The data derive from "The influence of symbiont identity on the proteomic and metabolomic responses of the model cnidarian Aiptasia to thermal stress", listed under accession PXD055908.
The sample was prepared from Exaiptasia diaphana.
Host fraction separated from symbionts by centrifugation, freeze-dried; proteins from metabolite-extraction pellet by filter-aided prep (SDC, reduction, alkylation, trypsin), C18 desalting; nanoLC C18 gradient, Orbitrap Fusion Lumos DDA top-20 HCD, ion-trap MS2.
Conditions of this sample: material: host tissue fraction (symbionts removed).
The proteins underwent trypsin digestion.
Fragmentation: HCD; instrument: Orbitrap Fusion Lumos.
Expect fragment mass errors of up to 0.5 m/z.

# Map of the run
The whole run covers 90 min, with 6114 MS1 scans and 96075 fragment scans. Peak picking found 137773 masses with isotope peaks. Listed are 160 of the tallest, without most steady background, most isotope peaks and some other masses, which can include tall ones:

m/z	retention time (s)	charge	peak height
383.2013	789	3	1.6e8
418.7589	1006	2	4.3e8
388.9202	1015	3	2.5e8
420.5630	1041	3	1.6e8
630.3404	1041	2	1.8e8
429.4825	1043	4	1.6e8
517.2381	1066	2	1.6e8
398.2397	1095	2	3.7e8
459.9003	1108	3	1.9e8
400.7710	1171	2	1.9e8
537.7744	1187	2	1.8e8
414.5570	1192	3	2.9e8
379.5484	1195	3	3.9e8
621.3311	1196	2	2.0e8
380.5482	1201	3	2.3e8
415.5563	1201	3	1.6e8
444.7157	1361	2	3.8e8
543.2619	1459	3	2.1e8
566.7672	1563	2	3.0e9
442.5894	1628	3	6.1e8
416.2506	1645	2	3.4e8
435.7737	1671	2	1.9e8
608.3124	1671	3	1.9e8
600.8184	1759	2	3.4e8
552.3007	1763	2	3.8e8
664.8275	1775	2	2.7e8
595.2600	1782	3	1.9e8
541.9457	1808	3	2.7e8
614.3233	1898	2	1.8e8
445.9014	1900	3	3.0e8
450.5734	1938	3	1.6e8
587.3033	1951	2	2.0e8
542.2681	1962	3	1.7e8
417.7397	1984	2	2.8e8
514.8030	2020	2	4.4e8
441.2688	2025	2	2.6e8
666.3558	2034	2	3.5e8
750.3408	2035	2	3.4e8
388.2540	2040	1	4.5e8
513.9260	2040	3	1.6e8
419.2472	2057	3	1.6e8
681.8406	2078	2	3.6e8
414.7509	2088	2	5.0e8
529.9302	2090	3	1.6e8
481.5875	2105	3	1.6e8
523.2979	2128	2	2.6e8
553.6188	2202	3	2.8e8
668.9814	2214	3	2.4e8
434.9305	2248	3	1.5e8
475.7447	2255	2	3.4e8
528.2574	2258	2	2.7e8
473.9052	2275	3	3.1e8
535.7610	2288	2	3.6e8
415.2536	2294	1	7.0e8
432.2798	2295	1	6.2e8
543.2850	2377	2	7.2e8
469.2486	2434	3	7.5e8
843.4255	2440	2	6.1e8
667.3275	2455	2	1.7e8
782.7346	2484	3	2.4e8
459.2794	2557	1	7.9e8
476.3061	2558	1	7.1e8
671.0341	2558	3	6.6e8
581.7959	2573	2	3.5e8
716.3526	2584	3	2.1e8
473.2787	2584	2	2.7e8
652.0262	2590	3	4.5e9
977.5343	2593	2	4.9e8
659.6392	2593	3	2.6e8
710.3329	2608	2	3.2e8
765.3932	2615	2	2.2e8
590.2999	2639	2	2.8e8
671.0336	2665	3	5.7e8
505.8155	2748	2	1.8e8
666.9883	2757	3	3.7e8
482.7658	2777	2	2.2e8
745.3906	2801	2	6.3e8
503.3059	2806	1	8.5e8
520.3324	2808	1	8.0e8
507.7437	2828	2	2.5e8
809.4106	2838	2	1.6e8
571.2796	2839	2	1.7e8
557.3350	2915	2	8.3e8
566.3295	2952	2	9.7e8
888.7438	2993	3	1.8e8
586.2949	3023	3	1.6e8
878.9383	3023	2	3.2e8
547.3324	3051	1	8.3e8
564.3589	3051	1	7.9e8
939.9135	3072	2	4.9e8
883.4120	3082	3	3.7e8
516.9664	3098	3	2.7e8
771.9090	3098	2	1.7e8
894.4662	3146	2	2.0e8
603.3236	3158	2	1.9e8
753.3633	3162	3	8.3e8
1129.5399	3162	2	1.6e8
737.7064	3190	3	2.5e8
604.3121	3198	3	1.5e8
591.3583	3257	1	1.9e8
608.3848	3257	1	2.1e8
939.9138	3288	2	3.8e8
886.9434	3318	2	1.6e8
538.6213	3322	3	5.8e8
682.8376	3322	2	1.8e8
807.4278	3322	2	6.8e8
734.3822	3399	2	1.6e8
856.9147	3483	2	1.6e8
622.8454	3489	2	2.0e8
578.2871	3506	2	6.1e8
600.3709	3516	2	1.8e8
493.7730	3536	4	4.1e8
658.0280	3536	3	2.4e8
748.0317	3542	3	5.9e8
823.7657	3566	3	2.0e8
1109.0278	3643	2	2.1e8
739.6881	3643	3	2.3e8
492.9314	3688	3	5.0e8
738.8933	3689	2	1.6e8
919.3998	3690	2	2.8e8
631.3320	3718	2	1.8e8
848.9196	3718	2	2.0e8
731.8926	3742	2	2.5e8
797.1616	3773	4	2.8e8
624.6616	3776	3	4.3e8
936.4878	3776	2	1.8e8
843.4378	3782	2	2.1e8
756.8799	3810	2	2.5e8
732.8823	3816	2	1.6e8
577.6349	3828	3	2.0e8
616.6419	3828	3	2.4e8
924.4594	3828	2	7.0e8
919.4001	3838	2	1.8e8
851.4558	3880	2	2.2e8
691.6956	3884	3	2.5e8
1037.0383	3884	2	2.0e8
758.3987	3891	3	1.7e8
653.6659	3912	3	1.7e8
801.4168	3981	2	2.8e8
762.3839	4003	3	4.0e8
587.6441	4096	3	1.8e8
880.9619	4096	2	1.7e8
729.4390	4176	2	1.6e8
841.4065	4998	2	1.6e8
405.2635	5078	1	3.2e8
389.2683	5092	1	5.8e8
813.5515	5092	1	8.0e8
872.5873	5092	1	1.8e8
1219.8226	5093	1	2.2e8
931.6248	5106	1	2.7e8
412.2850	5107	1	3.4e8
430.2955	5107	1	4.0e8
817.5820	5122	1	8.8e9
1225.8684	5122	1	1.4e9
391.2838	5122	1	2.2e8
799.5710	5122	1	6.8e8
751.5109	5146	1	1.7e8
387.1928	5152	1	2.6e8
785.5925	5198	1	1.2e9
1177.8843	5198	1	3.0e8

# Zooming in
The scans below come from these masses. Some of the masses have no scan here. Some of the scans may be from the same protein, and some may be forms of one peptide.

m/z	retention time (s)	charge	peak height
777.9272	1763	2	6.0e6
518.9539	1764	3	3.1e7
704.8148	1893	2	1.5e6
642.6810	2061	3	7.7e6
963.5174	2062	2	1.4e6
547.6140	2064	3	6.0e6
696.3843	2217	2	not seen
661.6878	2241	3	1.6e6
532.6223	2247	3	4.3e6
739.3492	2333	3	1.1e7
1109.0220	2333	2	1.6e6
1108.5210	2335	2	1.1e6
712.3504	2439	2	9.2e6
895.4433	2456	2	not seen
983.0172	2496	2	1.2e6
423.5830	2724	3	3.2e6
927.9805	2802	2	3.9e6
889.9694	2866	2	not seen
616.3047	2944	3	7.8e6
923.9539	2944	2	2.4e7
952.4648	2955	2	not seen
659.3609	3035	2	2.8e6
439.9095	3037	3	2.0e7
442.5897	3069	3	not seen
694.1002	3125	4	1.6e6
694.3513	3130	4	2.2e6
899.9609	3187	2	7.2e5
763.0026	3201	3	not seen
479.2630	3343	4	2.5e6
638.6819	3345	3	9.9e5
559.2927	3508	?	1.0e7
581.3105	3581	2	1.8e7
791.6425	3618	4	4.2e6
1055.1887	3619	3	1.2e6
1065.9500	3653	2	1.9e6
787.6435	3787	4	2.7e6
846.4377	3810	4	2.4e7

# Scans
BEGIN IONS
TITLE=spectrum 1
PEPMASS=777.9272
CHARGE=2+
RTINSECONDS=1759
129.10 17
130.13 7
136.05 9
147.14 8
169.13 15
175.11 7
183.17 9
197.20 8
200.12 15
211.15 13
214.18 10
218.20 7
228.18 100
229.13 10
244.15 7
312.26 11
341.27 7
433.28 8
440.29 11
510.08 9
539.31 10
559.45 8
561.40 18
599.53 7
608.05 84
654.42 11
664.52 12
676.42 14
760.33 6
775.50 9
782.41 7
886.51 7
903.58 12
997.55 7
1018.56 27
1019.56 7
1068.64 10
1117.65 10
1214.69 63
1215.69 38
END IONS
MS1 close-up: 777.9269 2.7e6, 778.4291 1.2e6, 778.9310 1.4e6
Best candidate: LNIPVDQVDKSQAK
Assignment confidence: firm
From: Sodium/potassium-transporting ATPase subunit alpha (A0A913XG75)
Peak assignments: {"129.10": "y1-H2O+", "147.14": "y1+", "200.12": "a2+ or y2-H2O+", "211.15": "b2-NH3+", "218.20": "y2+", "228.18": "b2+", "341.27": "b3+", "433.28": "y4+", "510.08": "y9++", "559.45": "y10++", "561.40": "y5+", "608.05": "y11++", "664.52": "y12++", "676.42": "y6+", "775.50": "y7+", "886.51": "y8-NH3+", "903.58": "y8+", "1018.56": "y9+", "1019.56": "y9+ M+1", "1117.65": "y10+", "1214.69": "y11+", "1215.69": "y11+ M+1"}

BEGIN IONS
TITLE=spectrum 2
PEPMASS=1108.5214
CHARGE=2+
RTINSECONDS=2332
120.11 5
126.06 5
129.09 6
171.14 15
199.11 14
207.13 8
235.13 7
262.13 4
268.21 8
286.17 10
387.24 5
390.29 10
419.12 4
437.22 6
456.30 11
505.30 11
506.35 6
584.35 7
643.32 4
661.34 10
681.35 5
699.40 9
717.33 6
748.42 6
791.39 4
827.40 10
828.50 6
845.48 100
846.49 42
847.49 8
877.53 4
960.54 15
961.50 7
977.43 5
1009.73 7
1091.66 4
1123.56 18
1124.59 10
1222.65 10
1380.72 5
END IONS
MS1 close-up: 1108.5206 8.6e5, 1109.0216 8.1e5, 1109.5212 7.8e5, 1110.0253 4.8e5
Best candidate: VVSFSDSNGTVYDPSGVDKDK
Assignment confidence: firm
From: Glutamate dehydrogenase (A0A913XDK2)
Peak assignments: {"120.11": "F immonium", "129.09": "y1-H2O+", "171.14": "a2+", "199.11": "b2+", "262.13": "y2+", "268.21": "b3-H2O+", "286.17": "b3+", "390.29": "y3+", "505.30": "y4+", "643.32": "y6-H2O+", "661.34": "y6+", "748.42": "y7+", "791.39": "y15++", "827.40": "y8-H2O+", "845.48": "y8+", "846.49": "y8+ M+1", "960.54": "y9+", "961.50": "y9+ M+1", "977.43": "b10-NH3+", "1009.73": "y19++", "1123.56": "y10+", "1124.59": "y10+ M+1", "1222.65": "y11+", "1380.72": "y13+"}

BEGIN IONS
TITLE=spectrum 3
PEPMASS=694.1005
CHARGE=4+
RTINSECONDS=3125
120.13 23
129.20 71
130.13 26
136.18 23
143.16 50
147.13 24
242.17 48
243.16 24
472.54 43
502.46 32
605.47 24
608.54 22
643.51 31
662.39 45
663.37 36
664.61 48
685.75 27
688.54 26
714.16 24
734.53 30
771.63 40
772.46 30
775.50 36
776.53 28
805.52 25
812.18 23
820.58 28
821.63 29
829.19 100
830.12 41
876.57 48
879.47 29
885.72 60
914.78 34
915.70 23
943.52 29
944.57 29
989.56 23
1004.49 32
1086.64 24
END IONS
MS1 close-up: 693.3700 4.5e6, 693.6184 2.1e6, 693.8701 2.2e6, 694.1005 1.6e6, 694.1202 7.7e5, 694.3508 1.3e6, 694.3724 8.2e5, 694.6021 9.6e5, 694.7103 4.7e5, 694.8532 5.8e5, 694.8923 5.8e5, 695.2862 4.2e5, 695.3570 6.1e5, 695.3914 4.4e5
Best candidate: LKDM[Oxidation]DQEQIDDVLKNHTEIVFAR
Assignment confidence: good
From: Sodium/potassium-transporting ATPase subunit alpha (A0A913XG75)
Peak assignments: {"120.13": "F immonium", "242.17": "b2+", "605.47": "y5+", "664.61": "y11++", "714.16": "y12++", "734.53": "y6+", "771.63": "y13++", "829.19": "y14++", "876.57": "b7+", "885.72": "y15++", "1004.49": "b8+", "1086.64": "y9+"}

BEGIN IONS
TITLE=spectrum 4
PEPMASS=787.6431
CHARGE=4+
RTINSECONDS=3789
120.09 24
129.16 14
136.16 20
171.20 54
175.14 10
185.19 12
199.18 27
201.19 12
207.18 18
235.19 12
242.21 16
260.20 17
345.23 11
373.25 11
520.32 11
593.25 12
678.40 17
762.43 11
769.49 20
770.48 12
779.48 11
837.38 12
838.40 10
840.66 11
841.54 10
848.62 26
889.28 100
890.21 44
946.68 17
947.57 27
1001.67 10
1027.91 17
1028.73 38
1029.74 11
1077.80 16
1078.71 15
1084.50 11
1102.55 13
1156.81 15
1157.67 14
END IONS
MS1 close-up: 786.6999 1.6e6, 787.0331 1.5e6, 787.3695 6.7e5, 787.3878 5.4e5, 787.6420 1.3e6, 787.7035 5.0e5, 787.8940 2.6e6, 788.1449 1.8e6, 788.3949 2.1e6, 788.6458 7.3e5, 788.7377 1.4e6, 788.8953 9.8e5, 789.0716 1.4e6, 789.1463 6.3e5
Best candidate: VVSFSDSNGTVYDPSGVDKDKLAFVMELK
Assignment confidence: good
From: Glutamate dehydrogenase (A0A913XDK2)
Peak assignments: {"120.09": "F immonium", "129.16": "y1-H2O+", "136.16": "Y immonium", "171.20": "a2+", "199.18": "b2+", "242.21": "y2-H2O+", "260.20": "y2+", "520.32": "y4+ or b5+", "593.25": "y16+++", "769.49": "b15-H2O++", "837.38": "y7+", "840.66": "y15++", "889.28": "y16++", "946.68": "y17++", "1027.91": "y18++", "1077.80": "y19++", "1156.81": "y21++"}

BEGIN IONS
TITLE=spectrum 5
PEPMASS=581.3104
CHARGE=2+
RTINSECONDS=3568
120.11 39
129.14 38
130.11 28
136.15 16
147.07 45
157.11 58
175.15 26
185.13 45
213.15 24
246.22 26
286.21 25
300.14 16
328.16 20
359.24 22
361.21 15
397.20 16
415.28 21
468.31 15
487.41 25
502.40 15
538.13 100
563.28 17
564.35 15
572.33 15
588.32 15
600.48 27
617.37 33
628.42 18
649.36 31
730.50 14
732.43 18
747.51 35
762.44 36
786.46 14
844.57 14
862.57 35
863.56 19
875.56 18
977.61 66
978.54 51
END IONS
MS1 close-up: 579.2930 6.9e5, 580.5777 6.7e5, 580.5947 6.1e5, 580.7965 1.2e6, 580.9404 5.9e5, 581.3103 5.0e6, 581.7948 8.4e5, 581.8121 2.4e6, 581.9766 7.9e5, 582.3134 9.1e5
Best candidate: SPDDFLQLVK
Assignment confidence: firm
From: Glutamate dehydrogenase (A0A913XDK2)
Peak assignments: {"120.11": "F immonium", "129.14": "y1-H2O+", "147.07": "y1+", "157.11": "a2+", "185.13": "b2+", "246.22": "y2+", "300.14": "b3+", "359.24": "y3+", "397.20": "b4-H2O+", "415.28": "b4+", "487.41": "y4+", "538.13": "y9++", "572.33": "p-H2O++", "600.48": "y5+", "730.50": "y6-NH3+", "747.51": "y6+", "786.46": "b7-NH3+", "844.57": "y7-H2O+", "862.57": "y7+", "863.56": "y7+ M+1", "977.61": "y8+", "978.54": "y8+ M+1"}

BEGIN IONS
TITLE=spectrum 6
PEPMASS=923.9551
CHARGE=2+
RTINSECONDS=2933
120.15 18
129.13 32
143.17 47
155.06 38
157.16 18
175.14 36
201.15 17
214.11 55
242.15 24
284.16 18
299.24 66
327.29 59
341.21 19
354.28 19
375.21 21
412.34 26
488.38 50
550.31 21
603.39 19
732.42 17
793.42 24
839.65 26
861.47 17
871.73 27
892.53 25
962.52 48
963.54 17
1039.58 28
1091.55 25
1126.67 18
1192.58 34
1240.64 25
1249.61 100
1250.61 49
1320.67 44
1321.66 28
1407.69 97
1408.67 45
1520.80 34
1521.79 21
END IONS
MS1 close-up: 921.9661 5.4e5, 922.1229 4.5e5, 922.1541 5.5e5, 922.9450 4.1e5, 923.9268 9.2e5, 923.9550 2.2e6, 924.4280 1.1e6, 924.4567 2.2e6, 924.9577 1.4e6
Best candidate: GVGIISAGTETEEDIAER
Assignment confidence: firm
From: Sodium/potassium-transporting ATPase subunit alpha (A0A913XG75)
Peak assignments: {"129.13": "a2+", "157.16": "b2+", "175.14": "y1+", "214.11": "b3+", "299.24": "a4+", "327.29": "b4+", "375.21": "y3+", "412.34": "a5+", "488.38": "y4+", "603.39": "y5+", "732.42": "y6+", "861.47": "y7+", "962.52": "y8+", "963.54": "y8+ M+1", "1091.55": "y9+", "1192.58": "y10+", "1249.61": "y11+", "1250.61": "y11+ M+1", "1320.67": "y12+", "1321.66": "y12+ M+1", "1407.69": "y13+", "1408.67": "y13+ M+1", "1520.80": "y14+", "1521.79": "y14+ M+1"}

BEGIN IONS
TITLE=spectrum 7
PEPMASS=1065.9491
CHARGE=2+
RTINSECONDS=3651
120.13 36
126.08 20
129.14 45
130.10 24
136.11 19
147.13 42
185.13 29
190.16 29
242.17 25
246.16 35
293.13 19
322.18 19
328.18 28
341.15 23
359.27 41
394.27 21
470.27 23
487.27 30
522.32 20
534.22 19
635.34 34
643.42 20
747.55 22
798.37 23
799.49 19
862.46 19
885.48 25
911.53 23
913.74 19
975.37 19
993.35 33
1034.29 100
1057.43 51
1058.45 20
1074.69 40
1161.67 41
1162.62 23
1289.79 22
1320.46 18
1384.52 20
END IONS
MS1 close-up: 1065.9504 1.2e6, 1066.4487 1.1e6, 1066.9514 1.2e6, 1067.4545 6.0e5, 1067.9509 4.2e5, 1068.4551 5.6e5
Relative to scan 5, this peptide measures about 969.28 Da heavier. Shared peaks include that scan's y1+, y2+, y3+, y4+, y6+ and y7+. Shifted by that mass: that scan's b4+ to 1384.52 (b11+ here).
Best candidate: [Acetyl]-M[Oxidation]DC[Carbamidomethyl]C[Carbamidomethyl]GC[Carbamidomethyl]KSPDDFLQLVK
Assignment confidence: firm
From: Glutamate dehydrogenase (A0A913XDK2)
Peak assignments: {"120.13": "F immonium", "129.14": "y1-H2O+", "147.13": "y1+", "190.16": "b1+", "246.16": "y2+", "359.27": "y3+", "470.27": "y4-NH3+", "487.27": "y4+", "635.34": "b10++", "747.55": "y6+", "862.46": "y7+", "1074.69": "y9+", "1161.67": "y10+", "1162.62": "y10+ M+1", "1289.79": "y11+", "1384.52": "b11+"}

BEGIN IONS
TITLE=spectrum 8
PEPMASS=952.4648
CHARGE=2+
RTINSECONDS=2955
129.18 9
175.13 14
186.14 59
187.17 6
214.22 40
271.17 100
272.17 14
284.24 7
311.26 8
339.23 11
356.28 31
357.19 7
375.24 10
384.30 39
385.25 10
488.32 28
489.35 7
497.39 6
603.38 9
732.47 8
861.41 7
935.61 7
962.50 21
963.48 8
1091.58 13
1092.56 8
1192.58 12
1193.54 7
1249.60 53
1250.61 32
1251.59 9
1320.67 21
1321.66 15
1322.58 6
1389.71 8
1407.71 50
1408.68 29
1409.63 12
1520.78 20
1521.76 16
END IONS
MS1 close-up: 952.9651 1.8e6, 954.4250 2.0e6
Against scan 6, this peptide measures about 57.02 Da heavier. The peaks in common include scan 6's y7+, y8+, y9+, y10+, y11+, y12+, y13+ and y14+. Shifted by that mass: scan 6's b2+ to 214.22, b3+ to 271.17, b4+ to 384.30.
Best candidate: [Carbamidomethyl]-GVGIISAGTETEEDIAER
Assignment confidence: fair
From: Sodium/potassium-transporting ATPase subunit alpha (A0A913XG75), if the peptide is right
Peak assignments: {"175.13": "y1+", "186.14": "a2+", "214.22": "b2+", "271.17": "b3+", "356.28": "a4+", "375.24": "y3+", "384.30": "b4+", "385.25": "b4+ M+1", "488.32": "y4+", "489.35": "y4+ M+1", "497.39": "b5+", "603.38": "y5+", "732.47": "y6+", "861.41": "y7+", "962.50": "y8+", "963.48": "y8+ M+1", "1091.58": "y9+", "1092.56": "y9+ M+1", "1192.58": "y10+", "1193.54": "y10+ M+1", "1249.60": "y11+", "1250.61": "y11+ M+1", "1320.67": "y12+", "1321.66": "y12+ M+1", "1389.71": "y13-H2O+", "1407.71": "y13+", "1408.68": "y13+ M+1", "1520.78": "y14+", "1521.76": "y14+ M+1"}

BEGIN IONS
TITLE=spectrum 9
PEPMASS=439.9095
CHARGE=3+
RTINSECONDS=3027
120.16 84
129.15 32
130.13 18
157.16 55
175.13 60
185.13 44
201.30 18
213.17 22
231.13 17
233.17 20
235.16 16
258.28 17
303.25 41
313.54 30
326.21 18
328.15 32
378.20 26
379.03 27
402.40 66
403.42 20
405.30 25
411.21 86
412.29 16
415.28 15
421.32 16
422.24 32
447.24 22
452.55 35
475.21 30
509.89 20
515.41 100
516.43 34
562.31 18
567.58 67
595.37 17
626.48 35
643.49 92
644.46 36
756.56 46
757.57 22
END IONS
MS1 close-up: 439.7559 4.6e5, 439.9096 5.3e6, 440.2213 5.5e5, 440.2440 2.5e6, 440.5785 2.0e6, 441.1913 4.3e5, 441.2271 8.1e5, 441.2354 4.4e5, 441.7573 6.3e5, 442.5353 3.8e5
Compared with scan 5, this peptide measures about 156.10 Da heavier. Shared peaks include scan 5's b2+ and b4+. Shifted by that mass: that scan's y1+ to 303.25 (y2+ here), y3+ to 515.41 (y4+ here), y4+ to 643.49 (y5+ here), y5+ to 756.56 (y6+ here).
Best candidate: SPDDFLQLVKR
Assignment confidence: firm
From: Glutamate dehydrogenase (A0A913XDK2)
Peak assignments: {"120.16": "F immonium", "157.16": "a2+ or y1-H2O+", "175.13": "y1+", "185.13": "b2+", "258.28": "y4++", "303.25": "y2+", "379.03": "y6++", "402.40": "y3+ or b7++", "411.21": "y10+++", "415.28": "b4+", "452.55": "y7++", "509.89": "y8++", "515.41": "y4+", "516.43": "y4+ M+1", "562.31": "b5+", "567.58": "y9++", "643.49": "y5+", "644.46": "y5+ M+1", "756.56": "y6+", "757.57": "y6+ M+1"}

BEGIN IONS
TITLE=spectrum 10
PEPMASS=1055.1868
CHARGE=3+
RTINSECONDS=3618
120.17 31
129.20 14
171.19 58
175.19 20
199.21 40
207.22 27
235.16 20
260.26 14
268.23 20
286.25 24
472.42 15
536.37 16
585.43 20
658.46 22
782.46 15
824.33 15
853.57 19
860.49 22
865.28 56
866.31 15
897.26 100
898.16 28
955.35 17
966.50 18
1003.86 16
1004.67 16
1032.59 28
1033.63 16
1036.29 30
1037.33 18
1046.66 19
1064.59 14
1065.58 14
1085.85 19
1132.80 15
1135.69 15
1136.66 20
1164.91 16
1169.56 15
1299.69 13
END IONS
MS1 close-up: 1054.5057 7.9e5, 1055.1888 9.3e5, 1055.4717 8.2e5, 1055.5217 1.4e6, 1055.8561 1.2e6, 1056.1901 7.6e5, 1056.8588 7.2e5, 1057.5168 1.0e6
Relative to scan 4, the neutral mass is about 16.00 Da heavier. The peaks in common include that scan's b2+ and y2+. Moved by the same mass, divided by the ion's charge: that scan's y7+ to 853.57, y16++ to 897.26, y18++ to 1036.29, y19++ to 1085.85, y21++ to 1164.91.
Best candidate: VVSFSDSNGTVYDPSGVDKDKLAFVM[Oxidation]ELK
Assignment confidence: good
From: Glutamate dehydrogenase (A0A913XDK2)
Peak assignments: {"120.17": "F immonium", "129.20": "y1-H2O+", "171.19": "a2+", "199.21": "b2+", "260.26": "y2+", "268.23": "b3-H2O+", "286.25": "b3+", "536.37": "y4+", "782.46": "y6+", "853.57": "y7+", "897.26": "y16++", "966.50": "y8+ or a10+", "1036.29": "y18++", "1085.85": "y19++", "1164.91": "y21++"}

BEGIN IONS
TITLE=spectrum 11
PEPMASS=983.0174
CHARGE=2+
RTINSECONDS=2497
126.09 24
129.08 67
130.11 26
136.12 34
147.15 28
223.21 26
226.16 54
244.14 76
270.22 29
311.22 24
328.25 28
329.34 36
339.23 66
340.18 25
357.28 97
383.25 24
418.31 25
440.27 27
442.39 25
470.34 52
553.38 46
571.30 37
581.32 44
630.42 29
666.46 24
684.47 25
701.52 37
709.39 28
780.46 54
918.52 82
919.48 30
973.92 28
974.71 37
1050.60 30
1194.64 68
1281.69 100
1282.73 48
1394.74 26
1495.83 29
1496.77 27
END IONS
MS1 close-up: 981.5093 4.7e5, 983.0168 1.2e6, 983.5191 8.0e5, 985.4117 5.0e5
Best candidate: DKIITISGSGNVAQYAAEK
Assignment confidence: firm
From: Glutamate dehydrogenase (A0A913XDK2)
Peak assignments: {"129.08": "y1-H2O+", "136.12": "Y immonium", "147.15": "y1+", "226.16": "b2-H2O+", "244.14": "b2+", "329.34": "a3+", "339.23": "b3-H2O+", "357.28": "b3+", "418.31": "y4+", "442.39": "a4+", "470.34": "b4+", "553.38": "b5-H2O+", "571.30": "b5+", "581.32": "y5+", "666.46": "b6-H2O+", "684.47": "b6+", "709.39": "y6+", "780.46": "y7+", "973.92": "p-H2O++", "1050.60": "y10+", "1194.64": "y12+", "1281.69": "y13+", "1282.73": "y13+ M+1", "1394.74": "y14+", "1495.83": "y15+", "1496.77": "y15+ M+1"}

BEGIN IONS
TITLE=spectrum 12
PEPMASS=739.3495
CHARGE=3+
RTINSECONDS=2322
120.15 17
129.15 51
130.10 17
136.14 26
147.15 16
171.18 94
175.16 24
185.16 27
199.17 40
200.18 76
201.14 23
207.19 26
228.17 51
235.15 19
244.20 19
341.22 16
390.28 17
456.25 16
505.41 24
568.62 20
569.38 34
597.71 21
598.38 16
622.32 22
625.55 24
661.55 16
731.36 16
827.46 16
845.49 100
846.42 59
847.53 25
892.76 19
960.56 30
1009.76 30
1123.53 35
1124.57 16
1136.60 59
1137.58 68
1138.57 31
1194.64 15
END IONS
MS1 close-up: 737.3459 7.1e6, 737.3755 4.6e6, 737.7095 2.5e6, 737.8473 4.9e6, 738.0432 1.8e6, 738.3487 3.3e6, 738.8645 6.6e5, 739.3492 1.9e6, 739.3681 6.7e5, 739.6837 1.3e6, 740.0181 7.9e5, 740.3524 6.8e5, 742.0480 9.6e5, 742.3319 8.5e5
Same neutral mass as scan 2, in a different charge state and at about the same time. The peaks in common include that scan's b2+, y3+, y4+, y6+, y8+, y9+, y10+ and y19++.
Best candidate: VVSFSDSNGTVYDPSGVDKDK
Assignment confidence: good
From: Glutamate dehydrogenase (A0A913XDK2)
Peak assignments: {"120.15": "F immonium", "129.15": "y1-H2O+", "136.14": "Y immonium", "147.15": "y1+", "171.18": "a2+", "199.17": "b2+", "244.20": "y2-H2O+", "390.28": "y3+", "505.41": "y4+", "661.55": "y6+", "731.36": "y7-NH3+", "827.46": "y8-H2O+", "845.49": "y8+", "846.42": "y8+ M+1", "892.76": "y17++", "960.56": "y9+", "1009.76": "y19++", "1123.53": "y10+", "1124.57": "y10+ M+1"}

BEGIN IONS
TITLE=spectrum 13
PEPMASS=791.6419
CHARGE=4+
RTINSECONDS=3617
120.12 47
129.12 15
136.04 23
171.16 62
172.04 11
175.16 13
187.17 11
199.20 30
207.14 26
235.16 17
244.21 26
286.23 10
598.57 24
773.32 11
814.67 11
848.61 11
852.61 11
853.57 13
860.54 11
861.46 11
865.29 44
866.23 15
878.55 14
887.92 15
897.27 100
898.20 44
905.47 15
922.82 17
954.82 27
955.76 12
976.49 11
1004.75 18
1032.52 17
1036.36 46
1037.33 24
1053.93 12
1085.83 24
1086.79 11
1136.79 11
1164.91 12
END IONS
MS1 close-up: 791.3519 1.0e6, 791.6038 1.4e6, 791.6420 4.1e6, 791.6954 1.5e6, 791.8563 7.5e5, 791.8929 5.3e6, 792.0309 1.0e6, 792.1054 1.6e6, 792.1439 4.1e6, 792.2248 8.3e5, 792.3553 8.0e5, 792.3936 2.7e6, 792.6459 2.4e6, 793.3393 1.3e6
The same neutral mass as scan 10, at another charge and at about the same time. Shared peaks include scan 10's b2+, b3+, y7+, y16++, y18++, y19++ and y21++.
Best candidate: VVSFSDSNGTVYDPSGVDKDKLAFVM[Oxidation]ELK
Assignment confidence: good
From: Glutamate dehydrogenase (A0A913XDK2)
Peak assignments: {"120.12": "F immonium", "129.12": "y1-H2O+", "136.04": "Y immonium", "171.16": "a2+", "199.20": "b2+", "286.23": "b3+", "598.57": "y16+++", "848.61": "y15++", "853.57": "y7+", "897.27": "y16++", "954.82": "y17++", "976.49": "b10-H2O+", "1036.36": "y18++", "1085.83": "y19++", "1164.91": "y21++"}

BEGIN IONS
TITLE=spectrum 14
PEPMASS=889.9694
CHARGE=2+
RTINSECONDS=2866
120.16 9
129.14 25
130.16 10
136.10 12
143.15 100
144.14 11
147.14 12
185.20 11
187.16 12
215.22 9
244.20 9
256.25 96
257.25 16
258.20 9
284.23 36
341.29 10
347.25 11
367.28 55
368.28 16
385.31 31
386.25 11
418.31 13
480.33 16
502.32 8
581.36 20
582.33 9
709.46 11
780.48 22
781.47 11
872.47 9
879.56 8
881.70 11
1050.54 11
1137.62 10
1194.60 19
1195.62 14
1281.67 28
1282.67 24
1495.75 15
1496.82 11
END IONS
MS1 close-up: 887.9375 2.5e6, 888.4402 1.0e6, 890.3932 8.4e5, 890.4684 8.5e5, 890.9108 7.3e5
Compared with scan 11, this peptide measures about 186.10 Da lighter. Shared peaks include scan 11's y4+, y5+, y6+, y7+, y10+, y12+, y13+ and y15+. Shifted by that mass: that scan's b4+ to 284.23 (b2+ here), b5+ to 385.31 (b3+ here).
Best candidate: [Carbamidomethyl]-IITISGSGNVAQYAAEK
Assignment confidence: fair
From: Glutamate dehydrogenase (A0A913XDK2), if the peptide is right
Peak assignments: {"129.14": "y1-H2O+", "136.10": "Y immonium", "143.15": "a1+", "147.14": "y1+", "256.25": "a2+", "284.23": "b2+", "347.25": "y3+", "367.28": "b3-H2O+", "368.28": "b3-H2O+ M+1", "385.31": "b3+", "386.25": "b3+ M+1", "418.31": "y4+", "480.33": "b4-H2O+", "581.36": "y5+", "582.33": "y5+ M+1", "709.46": "y6+", "780.48": "y7+", "781.47": "y7+ M+1", "879.56": "y8+", "1050.54": "y10+", "1137.62": "y11+", "1194.60": "y12+", "1195.62": "y12+ M+1", "1281.67": "y13+", "1282.67": "y13+ M+1", "1495.75": "y15+", "1496.82": "y15+ M+1"}

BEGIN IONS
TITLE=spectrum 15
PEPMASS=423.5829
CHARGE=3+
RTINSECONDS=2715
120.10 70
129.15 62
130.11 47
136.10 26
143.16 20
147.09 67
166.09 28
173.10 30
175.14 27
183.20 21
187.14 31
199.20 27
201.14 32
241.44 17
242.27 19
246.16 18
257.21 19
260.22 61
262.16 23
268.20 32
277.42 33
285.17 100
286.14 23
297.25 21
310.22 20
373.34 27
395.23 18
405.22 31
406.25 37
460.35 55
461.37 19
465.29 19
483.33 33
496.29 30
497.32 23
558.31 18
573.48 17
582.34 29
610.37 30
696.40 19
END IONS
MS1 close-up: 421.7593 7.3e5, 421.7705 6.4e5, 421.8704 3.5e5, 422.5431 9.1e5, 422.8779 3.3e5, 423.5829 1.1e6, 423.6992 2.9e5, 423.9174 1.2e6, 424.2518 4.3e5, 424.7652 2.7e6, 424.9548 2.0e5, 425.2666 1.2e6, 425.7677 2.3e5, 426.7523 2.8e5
Best candidate: FHPTVNLSILK
Assignment confidence: firm
From: Glutamate dehydrogenase (A0A913XDK2)
Peak assignments: {"120.10": "F immonium", "129.15": "y1-H2O+", "143.16": "b2++", "147.09": "y1+", "187.14": "y3++", "242.27": "b4++ or y2-H2O+", "257.21": "a2+", "260.22": "y2+", "285.17": "b2+", "373.34": "y3+", "405.22": "b7++", "460.35": "y4+", "461.37": "y4+ M+1", "465.29": "b4-H2O+", "483.33": "b4+", "573.48": "y5+", "582.34": "b5+", "696.40": "b6+"}

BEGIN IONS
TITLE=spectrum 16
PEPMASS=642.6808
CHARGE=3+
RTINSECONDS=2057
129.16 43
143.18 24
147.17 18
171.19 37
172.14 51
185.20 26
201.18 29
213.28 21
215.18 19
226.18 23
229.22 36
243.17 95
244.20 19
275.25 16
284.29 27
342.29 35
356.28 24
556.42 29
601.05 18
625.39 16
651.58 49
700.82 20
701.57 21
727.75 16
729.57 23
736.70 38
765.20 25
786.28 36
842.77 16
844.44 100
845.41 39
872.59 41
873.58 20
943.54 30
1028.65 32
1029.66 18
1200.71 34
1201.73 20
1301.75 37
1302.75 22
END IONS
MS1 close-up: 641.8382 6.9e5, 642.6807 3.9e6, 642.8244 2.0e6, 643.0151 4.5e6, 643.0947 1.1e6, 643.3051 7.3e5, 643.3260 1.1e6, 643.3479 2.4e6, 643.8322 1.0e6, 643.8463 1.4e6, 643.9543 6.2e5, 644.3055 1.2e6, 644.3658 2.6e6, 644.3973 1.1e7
Best candidate: NGAIVAVTGDGVNDSPALKK
Assignment confidence: firm
From: Sodium/potassium-transporting ATPase subunit alpha (A0A913XG75)
Peak assignments: {"129.16": "y1-H2O+", "147.17": "y1+", "172.14": "b2+", "215.18": "a3+", "226.18": "b3-NH3+", "243.17": "b3+", "275.25": "y2+", "356.28": "b4+", "556.42": "y5+", "601.05": "y12++", "625.39": "b7+", "651.58": "y13++", "700.82": "y14++", "736.70": "y15++", "786.28": "y16++", "842.77": "y17++", "872.59": "y8+", "873.58": "y8+ M+1", "1028.65": "y10+", "1029.66": "y10+ M+1", "1200.71": "y12+", "1201.73": "y12+ M+1", "1301.75": "y13+", "1302.75": "y13+ M+1"}

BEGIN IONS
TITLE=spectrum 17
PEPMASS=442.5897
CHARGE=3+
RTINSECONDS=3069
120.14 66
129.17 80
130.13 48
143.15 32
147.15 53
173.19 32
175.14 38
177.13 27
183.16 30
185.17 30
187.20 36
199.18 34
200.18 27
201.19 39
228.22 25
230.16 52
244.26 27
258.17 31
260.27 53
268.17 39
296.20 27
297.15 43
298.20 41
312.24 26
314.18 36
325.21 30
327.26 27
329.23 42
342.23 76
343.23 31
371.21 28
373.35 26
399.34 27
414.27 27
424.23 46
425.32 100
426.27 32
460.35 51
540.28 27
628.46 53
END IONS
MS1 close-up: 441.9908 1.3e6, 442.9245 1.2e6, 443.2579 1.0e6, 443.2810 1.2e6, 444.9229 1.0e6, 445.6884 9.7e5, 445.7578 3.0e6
Best candidate: [Carbamidomethyl]-FHPTVNLSILK
Assignment confidence: tentative
Could also be: FH[Carbamidomethyl]PTVNLSILK [speculative]
Same sequence; the site is what is uncertain.
From: Glutamate dehydrogenase (A0A913XDK2), if the peptide is right
Peak assignments (best match): {"120.14": "F immonium", "129.17": "y1-H2O+", "147.15": "y1+", "177.13": "a1+", "260.27": "y2+", "314.18": "a2+", "342.23": "b2+", "373.35": "y3+", "460.35": "y4+", "540.28": "b4+"}

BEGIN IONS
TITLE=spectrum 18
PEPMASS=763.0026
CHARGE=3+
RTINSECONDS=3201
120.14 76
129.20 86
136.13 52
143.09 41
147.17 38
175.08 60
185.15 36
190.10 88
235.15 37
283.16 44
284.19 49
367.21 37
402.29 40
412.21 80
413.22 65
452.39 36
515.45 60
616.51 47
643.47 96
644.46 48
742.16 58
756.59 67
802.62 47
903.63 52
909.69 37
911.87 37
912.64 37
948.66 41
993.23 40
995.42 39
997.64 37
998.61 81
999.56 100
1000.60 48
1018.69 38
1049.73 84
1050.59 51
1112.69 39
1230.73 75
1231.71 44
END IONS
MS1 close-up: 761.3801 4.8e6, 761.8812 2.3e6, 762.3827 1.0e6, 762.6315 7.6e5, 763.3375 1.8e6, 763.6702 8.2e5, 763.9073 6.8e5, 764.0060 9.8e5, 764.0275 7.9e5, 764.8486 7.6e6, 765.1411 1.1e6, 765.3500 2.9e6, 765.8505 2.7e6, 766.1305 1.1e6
Against scan 7, the neutral mass is about 156.10 Da heavier. The peaks in common include that scan's b1+. Moved by the same mass: scan 7's y2+ to 402.29 (y3+ here), y3+ to 515.45 (y4+ here), y4+ to 643.47 (y5+ here), y6+ to 903.63 (y7+ here), y7+ to 1018.69 (y8+ here).
Best candidate: [Acetyl]-M[Oxidation]DC[Carbamidomethyl]C[Carbamidomethyl]GC[Carbamidomethyl]KSPDDFLQLVKR
Assignment confidence: firm
From: Glutamate dehydrogenase (A0A913XDK2)
Peak assignments: {"120.14": "F immonium", "175.08": "y1+", "190.10": "b1+", "402.29": "y3+", "452.39": "y7++", "515.45": "y4+", "643.47": "y5+", "644.46": "y5+ M+1", "756.59": "y6+", "903.63": "y7+", "911.87": "y15++", "993.23": "b16++", "1018.69": "y8+", "1049.73": "y17++", "1230.73": "y10+", "1231.71": "y10+ M+1"}

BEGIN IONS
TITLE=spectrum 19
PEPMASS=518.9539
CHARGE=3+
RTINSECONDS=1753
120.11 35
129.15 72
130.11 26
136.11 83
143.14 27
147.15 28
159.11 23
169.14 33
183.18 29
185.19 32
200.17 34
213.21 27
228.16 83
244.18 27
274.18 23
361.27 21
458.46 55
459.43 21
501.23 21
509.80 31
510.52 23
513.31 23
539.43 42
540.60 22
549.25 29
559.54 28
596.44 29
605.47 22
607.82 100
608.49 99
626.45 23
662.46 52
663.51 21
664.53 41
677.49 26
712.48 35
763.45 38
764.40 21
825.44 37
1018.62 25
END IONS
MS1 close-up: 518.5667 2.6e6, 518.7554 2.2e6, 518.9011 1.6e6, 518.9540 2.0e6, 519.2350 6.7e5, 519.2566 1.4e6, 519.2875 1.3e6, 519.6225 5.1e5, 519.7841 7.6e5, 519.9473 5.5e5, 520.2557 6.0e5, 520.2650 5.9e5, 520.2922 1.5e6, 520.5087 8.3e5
Same neutral mass as scan 1, in a different charge state and at about the same time. Shared peaks include that scan's b2+, y1+, y9+, y9++, y10++, y11++ and y12++.
Best candidate: LNIPVDQVDKSQAK
Assignment confidence: good
From: Sodium/potassium-transporting ATPase subunit alpha (A0A913XG75)
Peak assignments: {"129.15": "y1-H2O+", "147.15": "y1+", "200.17": "a2+ or y2-H2O+", "228.16": "b2+", "509.80": "y9++", "513.31": "p-H2O+++", "559.54": "y10++", "596.44": "b11-H2O++", "605.47": "b11++", "607.82": "y11++", "664.53": "y12++", "1018.62": "y9+"}

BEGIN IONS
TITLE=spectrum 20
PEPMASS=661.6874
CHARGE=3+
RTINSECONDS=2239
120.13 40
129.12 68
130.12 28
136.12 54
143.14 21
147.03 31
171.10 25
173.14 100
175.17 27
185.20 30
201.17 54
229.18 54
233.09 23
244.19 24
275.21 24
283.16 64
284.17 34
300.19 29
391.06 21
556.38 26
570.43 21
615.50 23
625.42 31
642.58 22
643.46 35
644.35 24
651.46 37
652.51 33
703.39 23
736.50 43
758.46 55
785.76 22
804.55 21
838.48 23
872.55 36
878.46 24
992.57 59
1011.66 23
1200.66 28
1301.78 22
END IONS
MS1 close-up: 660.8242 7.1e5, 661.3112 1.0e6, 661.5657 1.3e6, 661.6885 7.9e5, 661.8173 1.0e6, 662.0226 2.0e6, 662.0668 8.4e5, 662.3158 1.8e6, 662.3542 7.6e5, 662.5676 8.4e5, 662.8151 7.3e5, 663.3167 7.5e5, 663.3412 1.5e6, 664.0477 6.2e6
Compared with scan 16, this peptide measures about 57.02 Da heavier. Recurring here: that scan's y1+, y2+, y5+, y8+, y12+, y13+, y13++ and y15++. Moved by the same mass: that scan's b2+ to 229.18, b3+ to 300.19.
Best candidate: [Carbamidomethyl]-NGAIVAVTGDGVNDSPALKK
Assignment confidence: tentative
From: Sodium/potassium-transporting ATPase subunit alpha (A0A913XG75), if the peptide is right
Peak assignments: {"129.12": "y1-H2O+", "147.03": "y1+", "201.17": "a2+", "229.18": "b2+", "275.21": "y2+", "283.16": "b3-NH3+", "300.19": "b3+", "556.38": "y5+", "625.42": "y6-H2O+", "642.58": "y13-H2O++", "643.46": "y6+", "651.46": "y13++", "736.50": "y15++", "758.46": "y7+", "785.76": "y16++", "872.55": "y8+", "878.46": "y18++", "1011.66": "y10-NH3+", "1200.66": "y12+", "1301.78": "y13+"}

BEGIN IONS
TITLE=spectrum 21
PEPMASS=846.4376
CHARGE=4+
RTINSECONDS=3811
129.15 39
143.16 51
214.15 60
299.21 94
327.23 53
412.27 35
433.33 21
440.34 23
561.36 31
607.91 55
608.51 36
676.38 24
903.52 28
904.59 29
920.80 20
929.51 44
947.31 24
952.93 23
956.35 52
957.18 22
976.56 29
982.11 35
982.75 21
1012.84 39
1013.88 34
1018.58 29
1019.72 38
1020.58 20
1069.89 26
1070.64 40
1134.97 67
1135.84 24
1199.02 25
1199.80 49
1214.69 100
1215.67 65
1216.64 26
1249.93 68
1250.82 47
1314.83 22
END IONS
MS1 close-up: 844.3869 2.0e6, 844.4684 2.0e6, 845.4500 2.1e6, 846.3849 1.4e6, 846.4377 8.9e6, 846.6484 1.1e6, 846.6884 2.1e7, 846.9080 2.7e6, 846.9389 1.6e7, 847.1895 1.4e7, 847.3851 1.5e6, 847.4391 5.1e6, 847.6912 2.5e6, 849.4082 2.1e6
Relative to scan 1, this peptide measures about 1827.88 Da heavier. The peaks in common include that scan's y4+, y5+, y6+, y8+, y9+, y11+ and y11++.
Best candidate: GVGIISAGTETEEDIAERLNIPVDQVDKSQAK
Assignment confidence: firm
From: Sodium/potassium-transporting ATPase subunit alpha (A0A913XG75)
Peak assignments: {"129.15": "a2+ or y1-H2O+", "214.15": "b3+", "327.23": "b4+", "433.33": "y4+", "440.34": "b5+", "561.36": "y5+", "607.91": "y11++", "676.38": "y6+", "903.52": "y8+", "920.80": "y16++", "929.51": "y25+++", "952.93": "y26+++", "956.35": "y17++", "982.11": "y27+++", "1012.84": "y18++", "1018.58": "y9+", "1019.72": "y28+++ or b20-H2O++", "1134.97": "y20++", "1199.02": "y21++", "1214.69": "y11+", "1215.67": "y11+ M+1", "1249.93": "y22++"}

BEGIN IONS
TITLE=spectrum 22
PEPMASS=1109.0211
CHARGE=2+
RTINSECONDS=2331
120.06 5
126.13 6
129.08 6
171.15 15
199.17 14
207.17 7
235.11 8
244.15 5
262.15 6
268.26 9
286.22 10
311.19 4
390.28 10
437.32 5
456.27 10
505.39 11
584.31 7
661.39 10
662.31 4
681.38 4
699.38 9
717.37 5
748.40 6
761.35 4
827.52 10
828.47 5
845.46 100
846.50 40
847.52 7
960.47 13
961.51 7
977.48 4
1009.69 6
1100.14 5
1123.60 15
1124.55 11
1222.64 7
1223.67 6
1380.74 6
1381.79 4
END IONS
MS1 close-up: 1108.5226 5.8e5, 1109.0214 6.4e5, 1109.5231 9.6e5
Best candidate: VVSFSDSNGTVYDPSGVDKDK at M+1
Assignment confidence: firm
From: Glutamate dehydrogenase (A0A913XDK2)
Peak assignments: {"120.06": "F immonium", "129.08": "y1-H2O+", "171.15": "a2+", "199.17": "b2+", "244.15": "y2-H2O+", "262.15": "y2+", "268.26": "b3-H2O+", "286.22": "b3+", "390.28": "y3+", "505.39": "y4+", "661.39": "y6+", "748.40": "y7+", "827.52": "y8-H2O+", "845.46": "y8+", "846.50": "y8+ M+1", "960.47": "y9+", "961.51": "y9+ M+1", "977.48": "b10-NH3+", "1009.69": "y19++", "1123.60": "y10+", "1124.55": "y10+ M+1", "1222.64": "y11+", "1223.67": "y11+ M+1", "1380.74": "y13+", "1381.79": "y13+ M+1"}

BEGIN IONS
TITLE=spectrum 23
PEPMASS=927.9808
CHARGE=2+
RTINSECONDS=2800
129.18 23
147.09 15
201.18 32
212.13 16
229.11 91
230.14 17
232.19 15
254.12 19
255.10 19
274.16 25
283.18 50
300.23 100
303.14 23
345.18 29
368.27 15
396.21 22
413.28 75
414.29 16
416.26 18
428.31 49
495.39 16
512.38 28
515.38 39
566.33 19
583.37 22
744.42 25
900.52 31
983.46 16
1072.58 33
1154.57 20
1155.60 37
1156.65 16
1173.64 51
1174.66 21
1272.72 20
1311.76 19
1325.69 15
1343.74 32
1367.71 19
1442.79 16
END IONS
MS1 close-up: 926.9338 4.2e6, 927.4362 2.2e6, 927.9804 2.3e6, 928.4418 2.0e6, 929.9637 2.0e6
Best candidate: unknown

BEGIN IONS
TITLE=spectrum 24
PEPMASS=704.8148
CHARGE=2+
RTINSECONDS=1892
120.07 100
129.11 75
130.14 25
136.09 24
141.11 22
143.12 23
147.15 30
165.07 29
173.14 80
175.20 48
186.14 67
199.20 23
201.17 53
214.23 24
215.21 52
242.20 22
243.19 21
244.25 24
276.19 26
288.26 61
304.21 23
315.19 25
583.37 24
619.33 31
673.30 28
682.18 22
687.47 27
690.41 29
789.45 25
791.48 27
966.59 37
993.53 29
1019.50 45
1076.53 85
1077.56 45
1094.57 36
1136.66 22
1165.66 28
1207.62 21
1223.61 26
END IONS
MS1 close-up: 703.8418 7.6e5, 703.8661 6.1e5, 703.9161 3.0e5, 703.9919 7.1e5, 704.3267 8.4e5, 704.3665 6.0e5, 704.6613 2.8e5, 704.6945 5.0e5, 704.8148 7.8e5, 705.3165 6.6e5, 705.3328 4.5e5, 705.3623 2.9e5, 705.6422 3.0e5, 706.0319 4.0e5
Best candidate: ANFGGGNTAWEER
Assignment confidence: firm
From: protein disulfide-isomerase (A0A913XPI0)
Peak assignments: {"120.07": "F immonium", "175.20": "y1+", "186.14": "b2+", "304.21": "y2+", "315.19": "b3-H2O+", "619.33": "y4+", "673.30": "y5-NH3+", "690.41": "y5+", "791.48": "y6+", "1019.50": "y9+", "1076.53": "y10+", "1077.56": "y10+ M+1", "1223.61": "y11+"}

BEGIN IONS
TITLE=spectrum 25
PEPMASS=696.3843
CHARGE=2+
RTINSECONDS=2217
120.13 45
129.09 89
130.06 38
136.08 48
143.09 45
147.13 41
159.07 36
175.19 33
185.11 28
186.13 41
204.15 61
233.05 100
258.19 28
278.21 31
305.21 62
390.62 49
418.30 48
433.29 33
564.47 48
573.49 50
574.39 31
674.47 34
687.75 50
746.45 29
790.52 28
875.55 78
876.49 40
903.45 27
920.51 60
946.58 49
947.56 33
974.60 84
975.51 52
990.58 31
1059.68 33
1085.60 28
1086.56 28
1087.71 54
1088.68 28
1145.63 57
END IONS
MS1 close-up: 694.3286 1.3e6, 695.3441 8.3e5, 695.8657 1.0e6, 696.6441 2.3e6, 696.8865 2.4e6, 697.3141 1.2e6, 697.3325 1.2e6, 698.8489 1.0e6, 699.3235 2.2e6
Best candidate: [Carbamidomethyl]-IRNEFTGVLTGK
Assignment confidence: speculative
Could also be: IRNE[Carbamidomethyl]FTGVLTGK [speculative]
Same sequence; the site is what is uncertain.
From: Glutamate dehydrogenase (A0A913XDK2), if the peptide is right
Peak assignments (best match): {"120.13": "F immonium", "129.09": "y1-H2O+", "143.09": "a1+", "147.13": "y1+", "186.13": "y2-H2O+", "204.15": "y2+", "305.21": "y3+", "418.30": "y4+", "574.39": "y6+", "687.75": "p-H2O++", "790.52": "a6+", "875.55": "b7+", "876.49": "b7+ M+1", "974.60": "b8+", "975.51": "b8+ M+1", "1087.71": "b9+", "1088.68": "b9+ M+1"}

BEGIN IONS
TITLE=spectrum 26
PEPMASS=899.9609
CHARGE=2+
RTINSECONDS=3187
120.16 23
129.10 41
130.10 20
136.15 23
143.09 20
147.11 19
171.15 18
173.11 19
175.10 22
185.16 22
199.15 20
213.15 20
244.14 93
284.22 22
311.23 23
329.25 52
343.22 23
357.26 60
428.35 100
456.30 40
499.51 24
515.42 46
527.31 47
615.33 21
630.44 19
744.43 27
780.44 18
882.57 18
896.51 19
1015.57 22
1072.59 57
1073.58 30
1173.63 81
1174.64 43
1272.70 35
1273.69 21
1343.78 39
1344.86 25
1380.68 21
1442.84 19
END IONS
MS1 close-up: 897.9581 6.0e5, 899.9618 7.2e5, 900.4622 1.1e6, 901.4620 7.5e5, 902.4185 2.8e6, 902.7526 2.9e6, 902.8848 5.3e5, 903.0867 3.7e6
Best candidate: N[Deamidated]GAIVAVTGDGVNDSPALK
Assignment confidence: firm
From: Sodium/potassium-transporting ATPase subunit alpha (A0A913XG75)
Peak assignments: {"129.10": "y1-H2O+", "147.11": "y1+", "173.11": "b2+", "244.14": "b3+", "329.25": "a4+", "357.26": "b4+", "428.35": "y4+", "456.30": "b5+", "515.42": "y5+", "527.31": "b6+", "630.44": "y6+", "744.43": "y7+", "882.57": "y9-H2O+ or b10-NH3+", "1015.57": "y10+", "1072.59": "y11+", "1073.58": "y11+ M+1", "1173.63": "y12+", "1174.64": "y12+ M+1", "1272.70": "y13+", "1273.69": "y13+ M+1", "1343.78": "y14+", "1344.86": "y14+ M+1", "1442.84": "y15+"}

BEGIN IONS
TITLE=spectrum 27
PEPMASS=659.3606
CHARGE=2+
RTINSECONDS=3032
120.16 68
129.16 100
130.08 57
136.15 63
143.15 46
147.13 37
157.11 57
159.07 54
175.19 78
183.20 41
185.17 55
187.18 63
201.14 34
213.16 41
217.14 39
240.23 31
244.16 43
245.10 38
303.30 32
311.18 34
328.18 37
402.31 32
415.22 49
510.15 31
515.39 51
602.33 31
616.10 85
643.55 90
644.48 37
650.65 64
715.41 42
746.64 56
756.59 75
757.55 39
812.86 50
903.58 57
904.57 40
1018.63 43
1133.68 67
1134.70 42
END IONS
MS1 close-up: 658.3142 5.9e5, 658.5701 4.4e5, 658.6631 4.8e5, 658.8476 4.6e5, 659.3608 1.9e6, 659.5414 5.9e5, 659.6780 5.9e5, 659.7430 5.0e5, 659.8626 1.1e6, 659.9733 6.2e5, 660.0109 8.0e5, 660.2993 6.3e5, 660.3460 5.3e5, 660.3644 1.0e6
The same neutral mass as scan 9, at another charge and at about the same time. The peaks in common include scan 9's b2+, b4+, y1+, y2+, y4+, y5+, y6+ and y8++.
Best candidate: SPDDFLQLVKR
Assignment confidence: firm
From: Glutamate dehydrogenase (A0A913XDK2)
Peak assignments: {"120.16": "F immonium", "157.11": "a2+ or y1-H2O+", "175.19": "y1+", "185.17": "b2+", "303.30": "y2+", "402.31": "y3+", "415.22": "b4+", "510.15": "y8++", "515.39": "y4+", "616.10": "y10++", "643.55": "y5+", "644.48": "y5+ M+1", "650.65": "p-H2O++", "756.59": "y6+", "757.55": "y6+ M+1", "903.58": "y7+", "904.57": "y7+ M+1", "1018.63": "y8+", "1133.68": "y9+", "1134.70": "y9+ M+1"}

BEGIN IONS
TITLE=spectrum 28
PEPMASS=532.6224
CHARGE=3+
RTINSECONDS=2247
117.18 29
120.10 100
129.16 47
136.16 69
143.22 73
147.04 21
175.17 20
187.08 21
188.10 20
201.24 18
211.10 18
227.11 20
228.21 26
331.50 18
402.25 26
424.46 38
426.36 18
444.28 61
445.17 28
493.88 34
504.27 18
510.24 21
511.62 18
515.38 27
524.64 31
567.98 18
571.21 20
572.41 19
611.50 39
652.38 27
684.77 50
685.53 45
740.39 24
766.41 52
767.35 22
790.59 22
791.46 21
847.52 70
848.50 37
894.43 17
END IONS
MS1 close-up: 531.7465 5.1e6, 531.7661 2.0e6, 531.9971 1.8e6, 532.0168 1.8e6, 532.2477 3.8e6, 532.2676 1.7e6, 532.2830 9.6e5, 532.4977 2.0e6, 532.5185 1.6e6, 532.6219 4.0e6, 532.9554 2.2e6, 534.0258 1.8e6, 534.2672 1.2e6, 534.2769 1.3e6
Best candidate: VQFSSSIGPYKGGLR
Assignment confidence: firm
From: Glutamate dehydrogenase (A0A913XDK2)
Peak assignments: {"120.10": "F immonium", "136.16": "Y immonium", "175.17": "y1+", "211.10": "b2-NH3+", "228.21": "b2+", "402.25": "y4+", "424.46": "y8++", "444.28": "b4-H2O+", "515.38": "y10-H2O++", "524.64": "y10++", "567.98": "y11++", "611.50": "y12++", "684.77": "y13++", "790.59": "y7+", "847.52": "y8+", "848.50": "y8+ M+1"}

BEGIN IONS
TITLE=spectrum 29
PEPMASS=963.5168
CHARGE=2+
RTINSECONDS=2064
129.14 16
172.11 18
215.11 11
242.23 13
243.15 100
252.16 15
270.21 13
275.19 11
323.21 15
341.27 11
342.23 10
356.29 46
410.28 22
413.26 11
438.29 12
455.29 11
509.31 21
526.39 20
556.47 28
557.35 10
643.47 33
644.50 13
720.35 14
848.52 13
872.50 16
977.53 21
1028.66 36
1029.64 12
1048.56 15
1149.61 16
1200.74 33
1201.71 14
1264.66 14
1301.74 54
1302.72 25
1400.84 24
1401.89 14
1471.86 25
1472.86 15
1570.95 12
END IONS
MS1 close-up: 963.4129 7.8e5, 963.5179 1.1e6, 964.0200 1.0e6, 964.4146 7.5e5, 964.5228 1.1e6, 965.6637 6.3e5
Same neutral mass as scan 16, in a different charge state and at about the same time. The peaks in common include scan 16's b3+, b4+, y2+, y5+, y8+, y10+, y12+ and y13+.
Best candidate: NGAIVAVTGDGVNDSPALKK
Assignment confidence: firm
From: Sodium/potassium-transporting ATPase subunit alpha (A0A913XG75)
Peak assignments: {"129.14": "y1-H2O+", "172.11": "b2+", "215.11": "a3+", "243.15": "b3+", "275.19": "y2+", "356.29": "b4+", "438.29": "b5-NH3+", "455.29": "b5+", "509.31": "b6-NH3+", "526.39": "b6+", "556.47": "y5+", "557.35": "y5+ M+1", "643.47": "y6+", "644.50": "y6+ M+1", "872.50": "y8+", "1028.66": "y10+", "1029.64": "y10+ M+1", "1200.74": "y12+", "1201.71": "y12+ M+1", "1301.74": "y13+", "1302.72": "y13+ M+1", "1400.84": "y14+", "1401.89": "y14+ M+1", "1471.86": "y15+", "1472.86": "y15+ M+1", "1570.95": "y16+"}

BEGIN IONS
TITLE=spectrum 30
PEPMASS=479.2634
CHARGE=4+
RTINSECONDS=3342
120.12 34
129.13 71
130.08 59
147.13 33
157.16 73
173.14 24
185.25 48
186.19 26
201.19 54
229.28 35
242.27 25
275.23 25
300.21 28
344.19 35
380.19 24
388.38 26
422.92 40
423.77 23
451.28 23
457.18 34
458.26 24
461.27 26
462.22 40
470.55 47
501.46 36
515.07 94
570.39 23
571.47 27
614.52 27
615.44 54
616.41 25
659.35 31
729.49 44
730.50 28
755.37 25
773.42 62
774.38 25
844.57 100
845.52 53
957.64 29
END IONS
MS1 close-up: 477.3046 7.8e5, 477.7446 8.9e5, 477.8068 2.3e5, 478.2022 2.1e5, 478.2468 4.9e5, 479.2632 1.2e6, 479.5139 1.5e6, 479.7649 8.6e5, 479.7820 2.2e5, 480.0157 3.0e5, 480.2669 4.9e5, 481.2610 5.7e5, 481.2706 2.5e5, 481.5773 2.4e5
Best candidate: GKNWDGDIALDDILLKK
Assignment confidence: firm
From: Metalloendopeptidase (A0A913YF31)
Peak assignments: {"129.13": "y1-H2O+", "147.13": "y1+", "275.23": "y2+", "300.21": "b3+", "388.38": "y3+", "422.92": "y7++", "501.46": "y4+", "515.07": "y9++", "571.47": "y10++", "614.52": "y5+", "729.49": "y6+", "773.42": "b7+", "774.38": "b7+ M+1", "844.57": "y7+", "845.52": "y7+ M+1", "957.64": "y8+"}

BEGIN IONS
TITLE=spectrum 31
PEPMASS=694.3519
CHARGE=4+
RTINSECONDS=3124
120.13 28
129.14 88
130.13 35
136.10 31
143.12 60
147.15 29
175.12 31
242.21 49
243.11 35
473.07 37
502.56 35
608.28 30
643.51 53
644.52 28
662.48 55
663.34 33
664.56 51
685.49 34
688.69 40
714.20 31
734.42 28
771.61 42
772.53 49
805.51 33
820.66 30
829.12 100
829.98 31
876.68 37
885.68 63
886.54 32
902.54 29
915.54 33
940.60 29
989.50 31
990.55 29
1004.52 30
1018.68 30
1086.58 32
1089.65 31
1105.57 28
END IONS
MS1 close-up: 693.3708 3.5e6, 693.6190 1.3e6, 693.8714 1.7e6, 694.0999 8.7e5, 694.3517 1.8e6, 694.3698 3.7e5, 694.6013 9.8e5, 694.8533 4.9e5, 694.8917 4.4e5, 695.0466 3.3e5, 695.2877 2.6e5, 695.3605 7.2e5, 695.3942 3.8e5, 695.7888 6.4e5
Best candidate: LKDM[Oxidation]DQEQIDDVLKNHTEIVFAR at M+1
Assignment confidence: firm
From: Sodium/potassium-transporting ATPase subunit alpha (A0A913XG75)
Peak assignments: {"120.13": "F immonium", "175.12": "y1+", "242.21": "b2+", "664.56": "y11++", "714.20": "y12++", "734.42": "y6+", "771.61": "y13++", "829.12": "y14++", "885.68": "y15++", "940.60": "y16-H2O++", "1004.52": "b8+", "1086.58": "y9+"}

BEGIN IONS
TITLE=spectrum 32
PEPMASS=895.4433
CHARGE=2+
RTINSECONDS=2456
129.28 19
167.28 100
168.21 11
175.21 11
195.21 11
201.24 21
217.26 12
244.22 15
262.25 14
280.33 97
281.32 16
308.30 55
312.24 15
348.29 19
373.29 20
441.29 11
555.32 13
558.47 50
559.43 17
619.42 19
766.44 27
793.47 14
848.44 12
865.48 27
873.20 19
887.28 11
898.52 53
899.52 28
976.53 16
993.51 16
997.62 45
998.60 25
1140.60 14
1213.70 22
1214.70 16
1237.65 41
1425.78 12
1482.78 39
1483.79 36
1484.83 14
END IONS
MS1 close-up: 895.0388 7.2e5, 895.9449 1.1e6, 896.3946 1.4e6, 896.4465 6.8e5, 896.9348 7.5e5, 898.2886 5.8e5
Best candidate: H[Carbamidomethyl]IGPDTDVPAGDIGVGGR
Assignment confidence: tentative
Could also be: [Carbamidomethyl]-HIGPDTDVPAGDIGVGGR [speculative]
Same sequence; the site is what is uncertain.
From: Glutamate dehydrogenase (A0A913XDK2)
Peak assignments (best match): {"167.28": "a1+", "175.21": "y1+", "280.33": "a2+", "308.30": "b2+", "558.47": "y6+", "559.43": "y6+ M+1", "793.47": "b7+", "887.28": "p-NH3++", "898.52": "y10+", "899.52": "y10+ M+1", "997.62": "y11+", "998.60": "y11+ M+1", "1213.70": "y13+", "1214.70": "y13+ M+1", "1425.78": "y15+", "1482.78": "y16+", "1483.79": "y16+ M+1"}

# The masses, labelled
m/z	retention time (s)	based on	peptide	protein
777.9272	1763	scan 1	LNIPVDQVDKSQAK	Sodium/potassium-transporting ATPase subunit alpha (A0A913XG75)
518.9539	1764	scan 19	LNIPVDQVDKSQAK	Sodium/potassium-transporting ATPase subunit alpha (A0A913XG75)
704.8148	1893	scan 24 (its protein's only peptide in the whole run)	ANFGGGNTAWEER	protein disulfide-isomerase (A0A913XPI0) (rests on one peptide)
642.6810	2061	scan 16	NGAIVAVTGDGVNDSPALKK	Sodium/potassium-transporting ATPase subunit alpha (A0A913XG75)
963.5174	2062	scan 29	NGAIVAVTGDGVNDSPALKK	Sodium/potassium-transporting ATPase subunit alpha (A0A913XG75)
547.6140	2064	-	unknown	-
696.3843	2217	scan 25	[Carbamidomethyl]-IRNEFTGVLTGK (only a guess)	Glutamate dehydrogenase (A0A913XDK2), if the peptide is right
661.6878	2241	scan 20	[Carbamidomethyl]-NGAIVAVTGDGVNDSPALKK (uncertain)	Sodium/potassium-transporting ATPase subunit alpha (A0A913XG75), if the peptide is right
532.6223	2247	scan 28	VQFSSSIGPYKGGLR	Glutamate dehydrogenase (A0A913XDK2)
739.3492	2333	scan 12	VVSFSDSNGTVYDPSGVDKDK	Glutamate dehydrogenase (A0A913XDK2)
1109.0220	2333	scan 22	VVSFSDSNGTVYDPSGVDKDK at M+1	Glutamate dehydrogenase (A0A913XDK2)
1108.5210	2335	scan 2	VVSFSDSNGTVYDPSGVDKDK	Glutamate dehydrogenase (A0A913XDK2)
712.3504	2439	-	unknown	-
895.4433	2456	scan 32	H[Carbamidomethyl]IGPDTDVPAGDIGVGGR (site uncertain)	Glutamate dehydrogenase (A0A913XDK2)
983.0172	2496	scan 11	DKIITISGSGNVAQYAAEK	Glutamate dehydrogenase (A0A913XDK2)
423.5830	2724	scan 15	FHPTVNLSILK	Glutamate dehydrogenase (A0A913XDK2)
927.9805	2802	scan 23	unknown	-
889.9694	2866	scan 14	[Carbamidomethyl]-IITISGSGNVAQYAAEK (uncertain)	Glutamate dehydrogenase (A0A913XDK2), if the peptide is right
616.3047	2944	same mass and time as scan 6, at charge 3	GVGIISAGTETEEDIAER	Sodium/potassium-transporting ATPase subunit alpha (A0A913XG75)
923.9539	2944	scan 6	GVGIISAGTETEEDIAER	Sodium/potassium-transporting ATPase subunit alpha (A0A913XG75)
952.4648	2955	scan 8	[Carbamidomethyl]-GVGIISAGTETEEDIAER (uncertain)	Sodium/potassium-transporting ATPase subunit alpha (A0A913XG75), if the peptide is right
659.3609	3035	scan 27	SPDDFLQLVKR	Glutamate dehydrogenase (A0A913XDK2)
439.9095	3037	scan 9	SPDDFLQLVKR	Glutamate dehydrogenase (A0A913XDK2)
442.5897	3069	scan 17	[Carbamidomethyl]-FHPTVNLSILK (only a guess)	Glutamate dehydrogenase (A0A913XDK2), if the peptide is right
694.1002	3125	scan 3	LKDM[Oxidation]DQEQIDDVLKNHTEIVFAR	Sodium/potassium-transporting ATPase subunit alpha (A0A913XG75)
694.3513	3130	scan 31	LKDM[Oxidation]DQEQIDDVLKNHTEIVFAR at M+1	Sodium/potassium-transporting ATPase subunit alpha (A0A913XG75)
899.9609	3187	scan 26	N[Deamidated]GAIVAVTGDGVNDSPALK	Sodium/potassium-transporting ATPase subunit alpha (A0A913XG75)
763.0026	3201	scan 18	[Acetyl]-M[Oxidation]DC[Carbamidomethyl]C[Carbamidomethyl]GC[Carbamidomethyl]KSPDDFLQLVKR	Glutamate dehydrogenase (A0A913XDK2)
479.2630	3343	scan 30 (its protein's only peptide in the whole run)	GKNWDGDIALDDILLKK	Metalloendopeptidase (A0A913YF31) (rests on one peptide)
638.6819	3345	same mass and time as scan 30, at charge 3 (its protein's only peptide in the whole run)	GKNWDGDIALDDILLKK	Metalloendopeptidase (A0A913YF31) (rests on one peptide)
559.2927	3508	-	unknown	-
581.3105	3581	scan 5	SPDDFLQLVK	Glutamate dehydrogenase (A0A913XDK2)
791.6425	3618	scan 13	VVSFSDSNGTVYDPSGVDKDKLAFVM[Oxidation]ELK	Glutamate dehydrogenase (A0A913XDK2)
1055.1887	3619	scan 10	VVSFSDSNGTVYDPSGVDKDKLAFVM[Oxidation]ELK	Glutamate dehydrogenase (A0A913XDK2)
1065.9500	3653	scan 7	[Acetyl]-M[Oxidation]DC[Carbamidomethyl]C[Carbamidomethyl]GC[Carbamidomethyl]KSPDDFLQLVK	Glutamate dehydrogenase (A0A913XDK2)
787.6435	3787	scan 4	VVSFSDSNGTVYDPSGVDKDKLAFVMELK	Glutamate dehydrogenase (A0A913XDK2)
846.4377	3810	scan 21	GVGIISAGTETEEDIAERLNIPVDQVDKSQAK	Sodium/potassium-transporting ATPase subunit alpha (A0A913XG75)

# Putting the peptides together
- Scans 1, 3, 6, 16, 19, 21, 26, 29 and 31: 6 peptides of Sodium/potassium-transporting ATPase subunit alpha (A0A913XG75). These scans cover residues 670-701, 710-732 and 748-767 of its 1063 residues. Scans 8 and 20 may belong here too.
- Scans 2, 4, 5, 7, 9, 10, 11, 12, 13, 15, 18, 22, 27, 28 and 32: 10 peptides of Glutamate dehydrogenase (A0A913XDK2). These scans cover residues 1-18, 84-109, 159-176, 234-252 and 260-288 of its 450 residues. Scans 14, 17 and 25 may belong here too.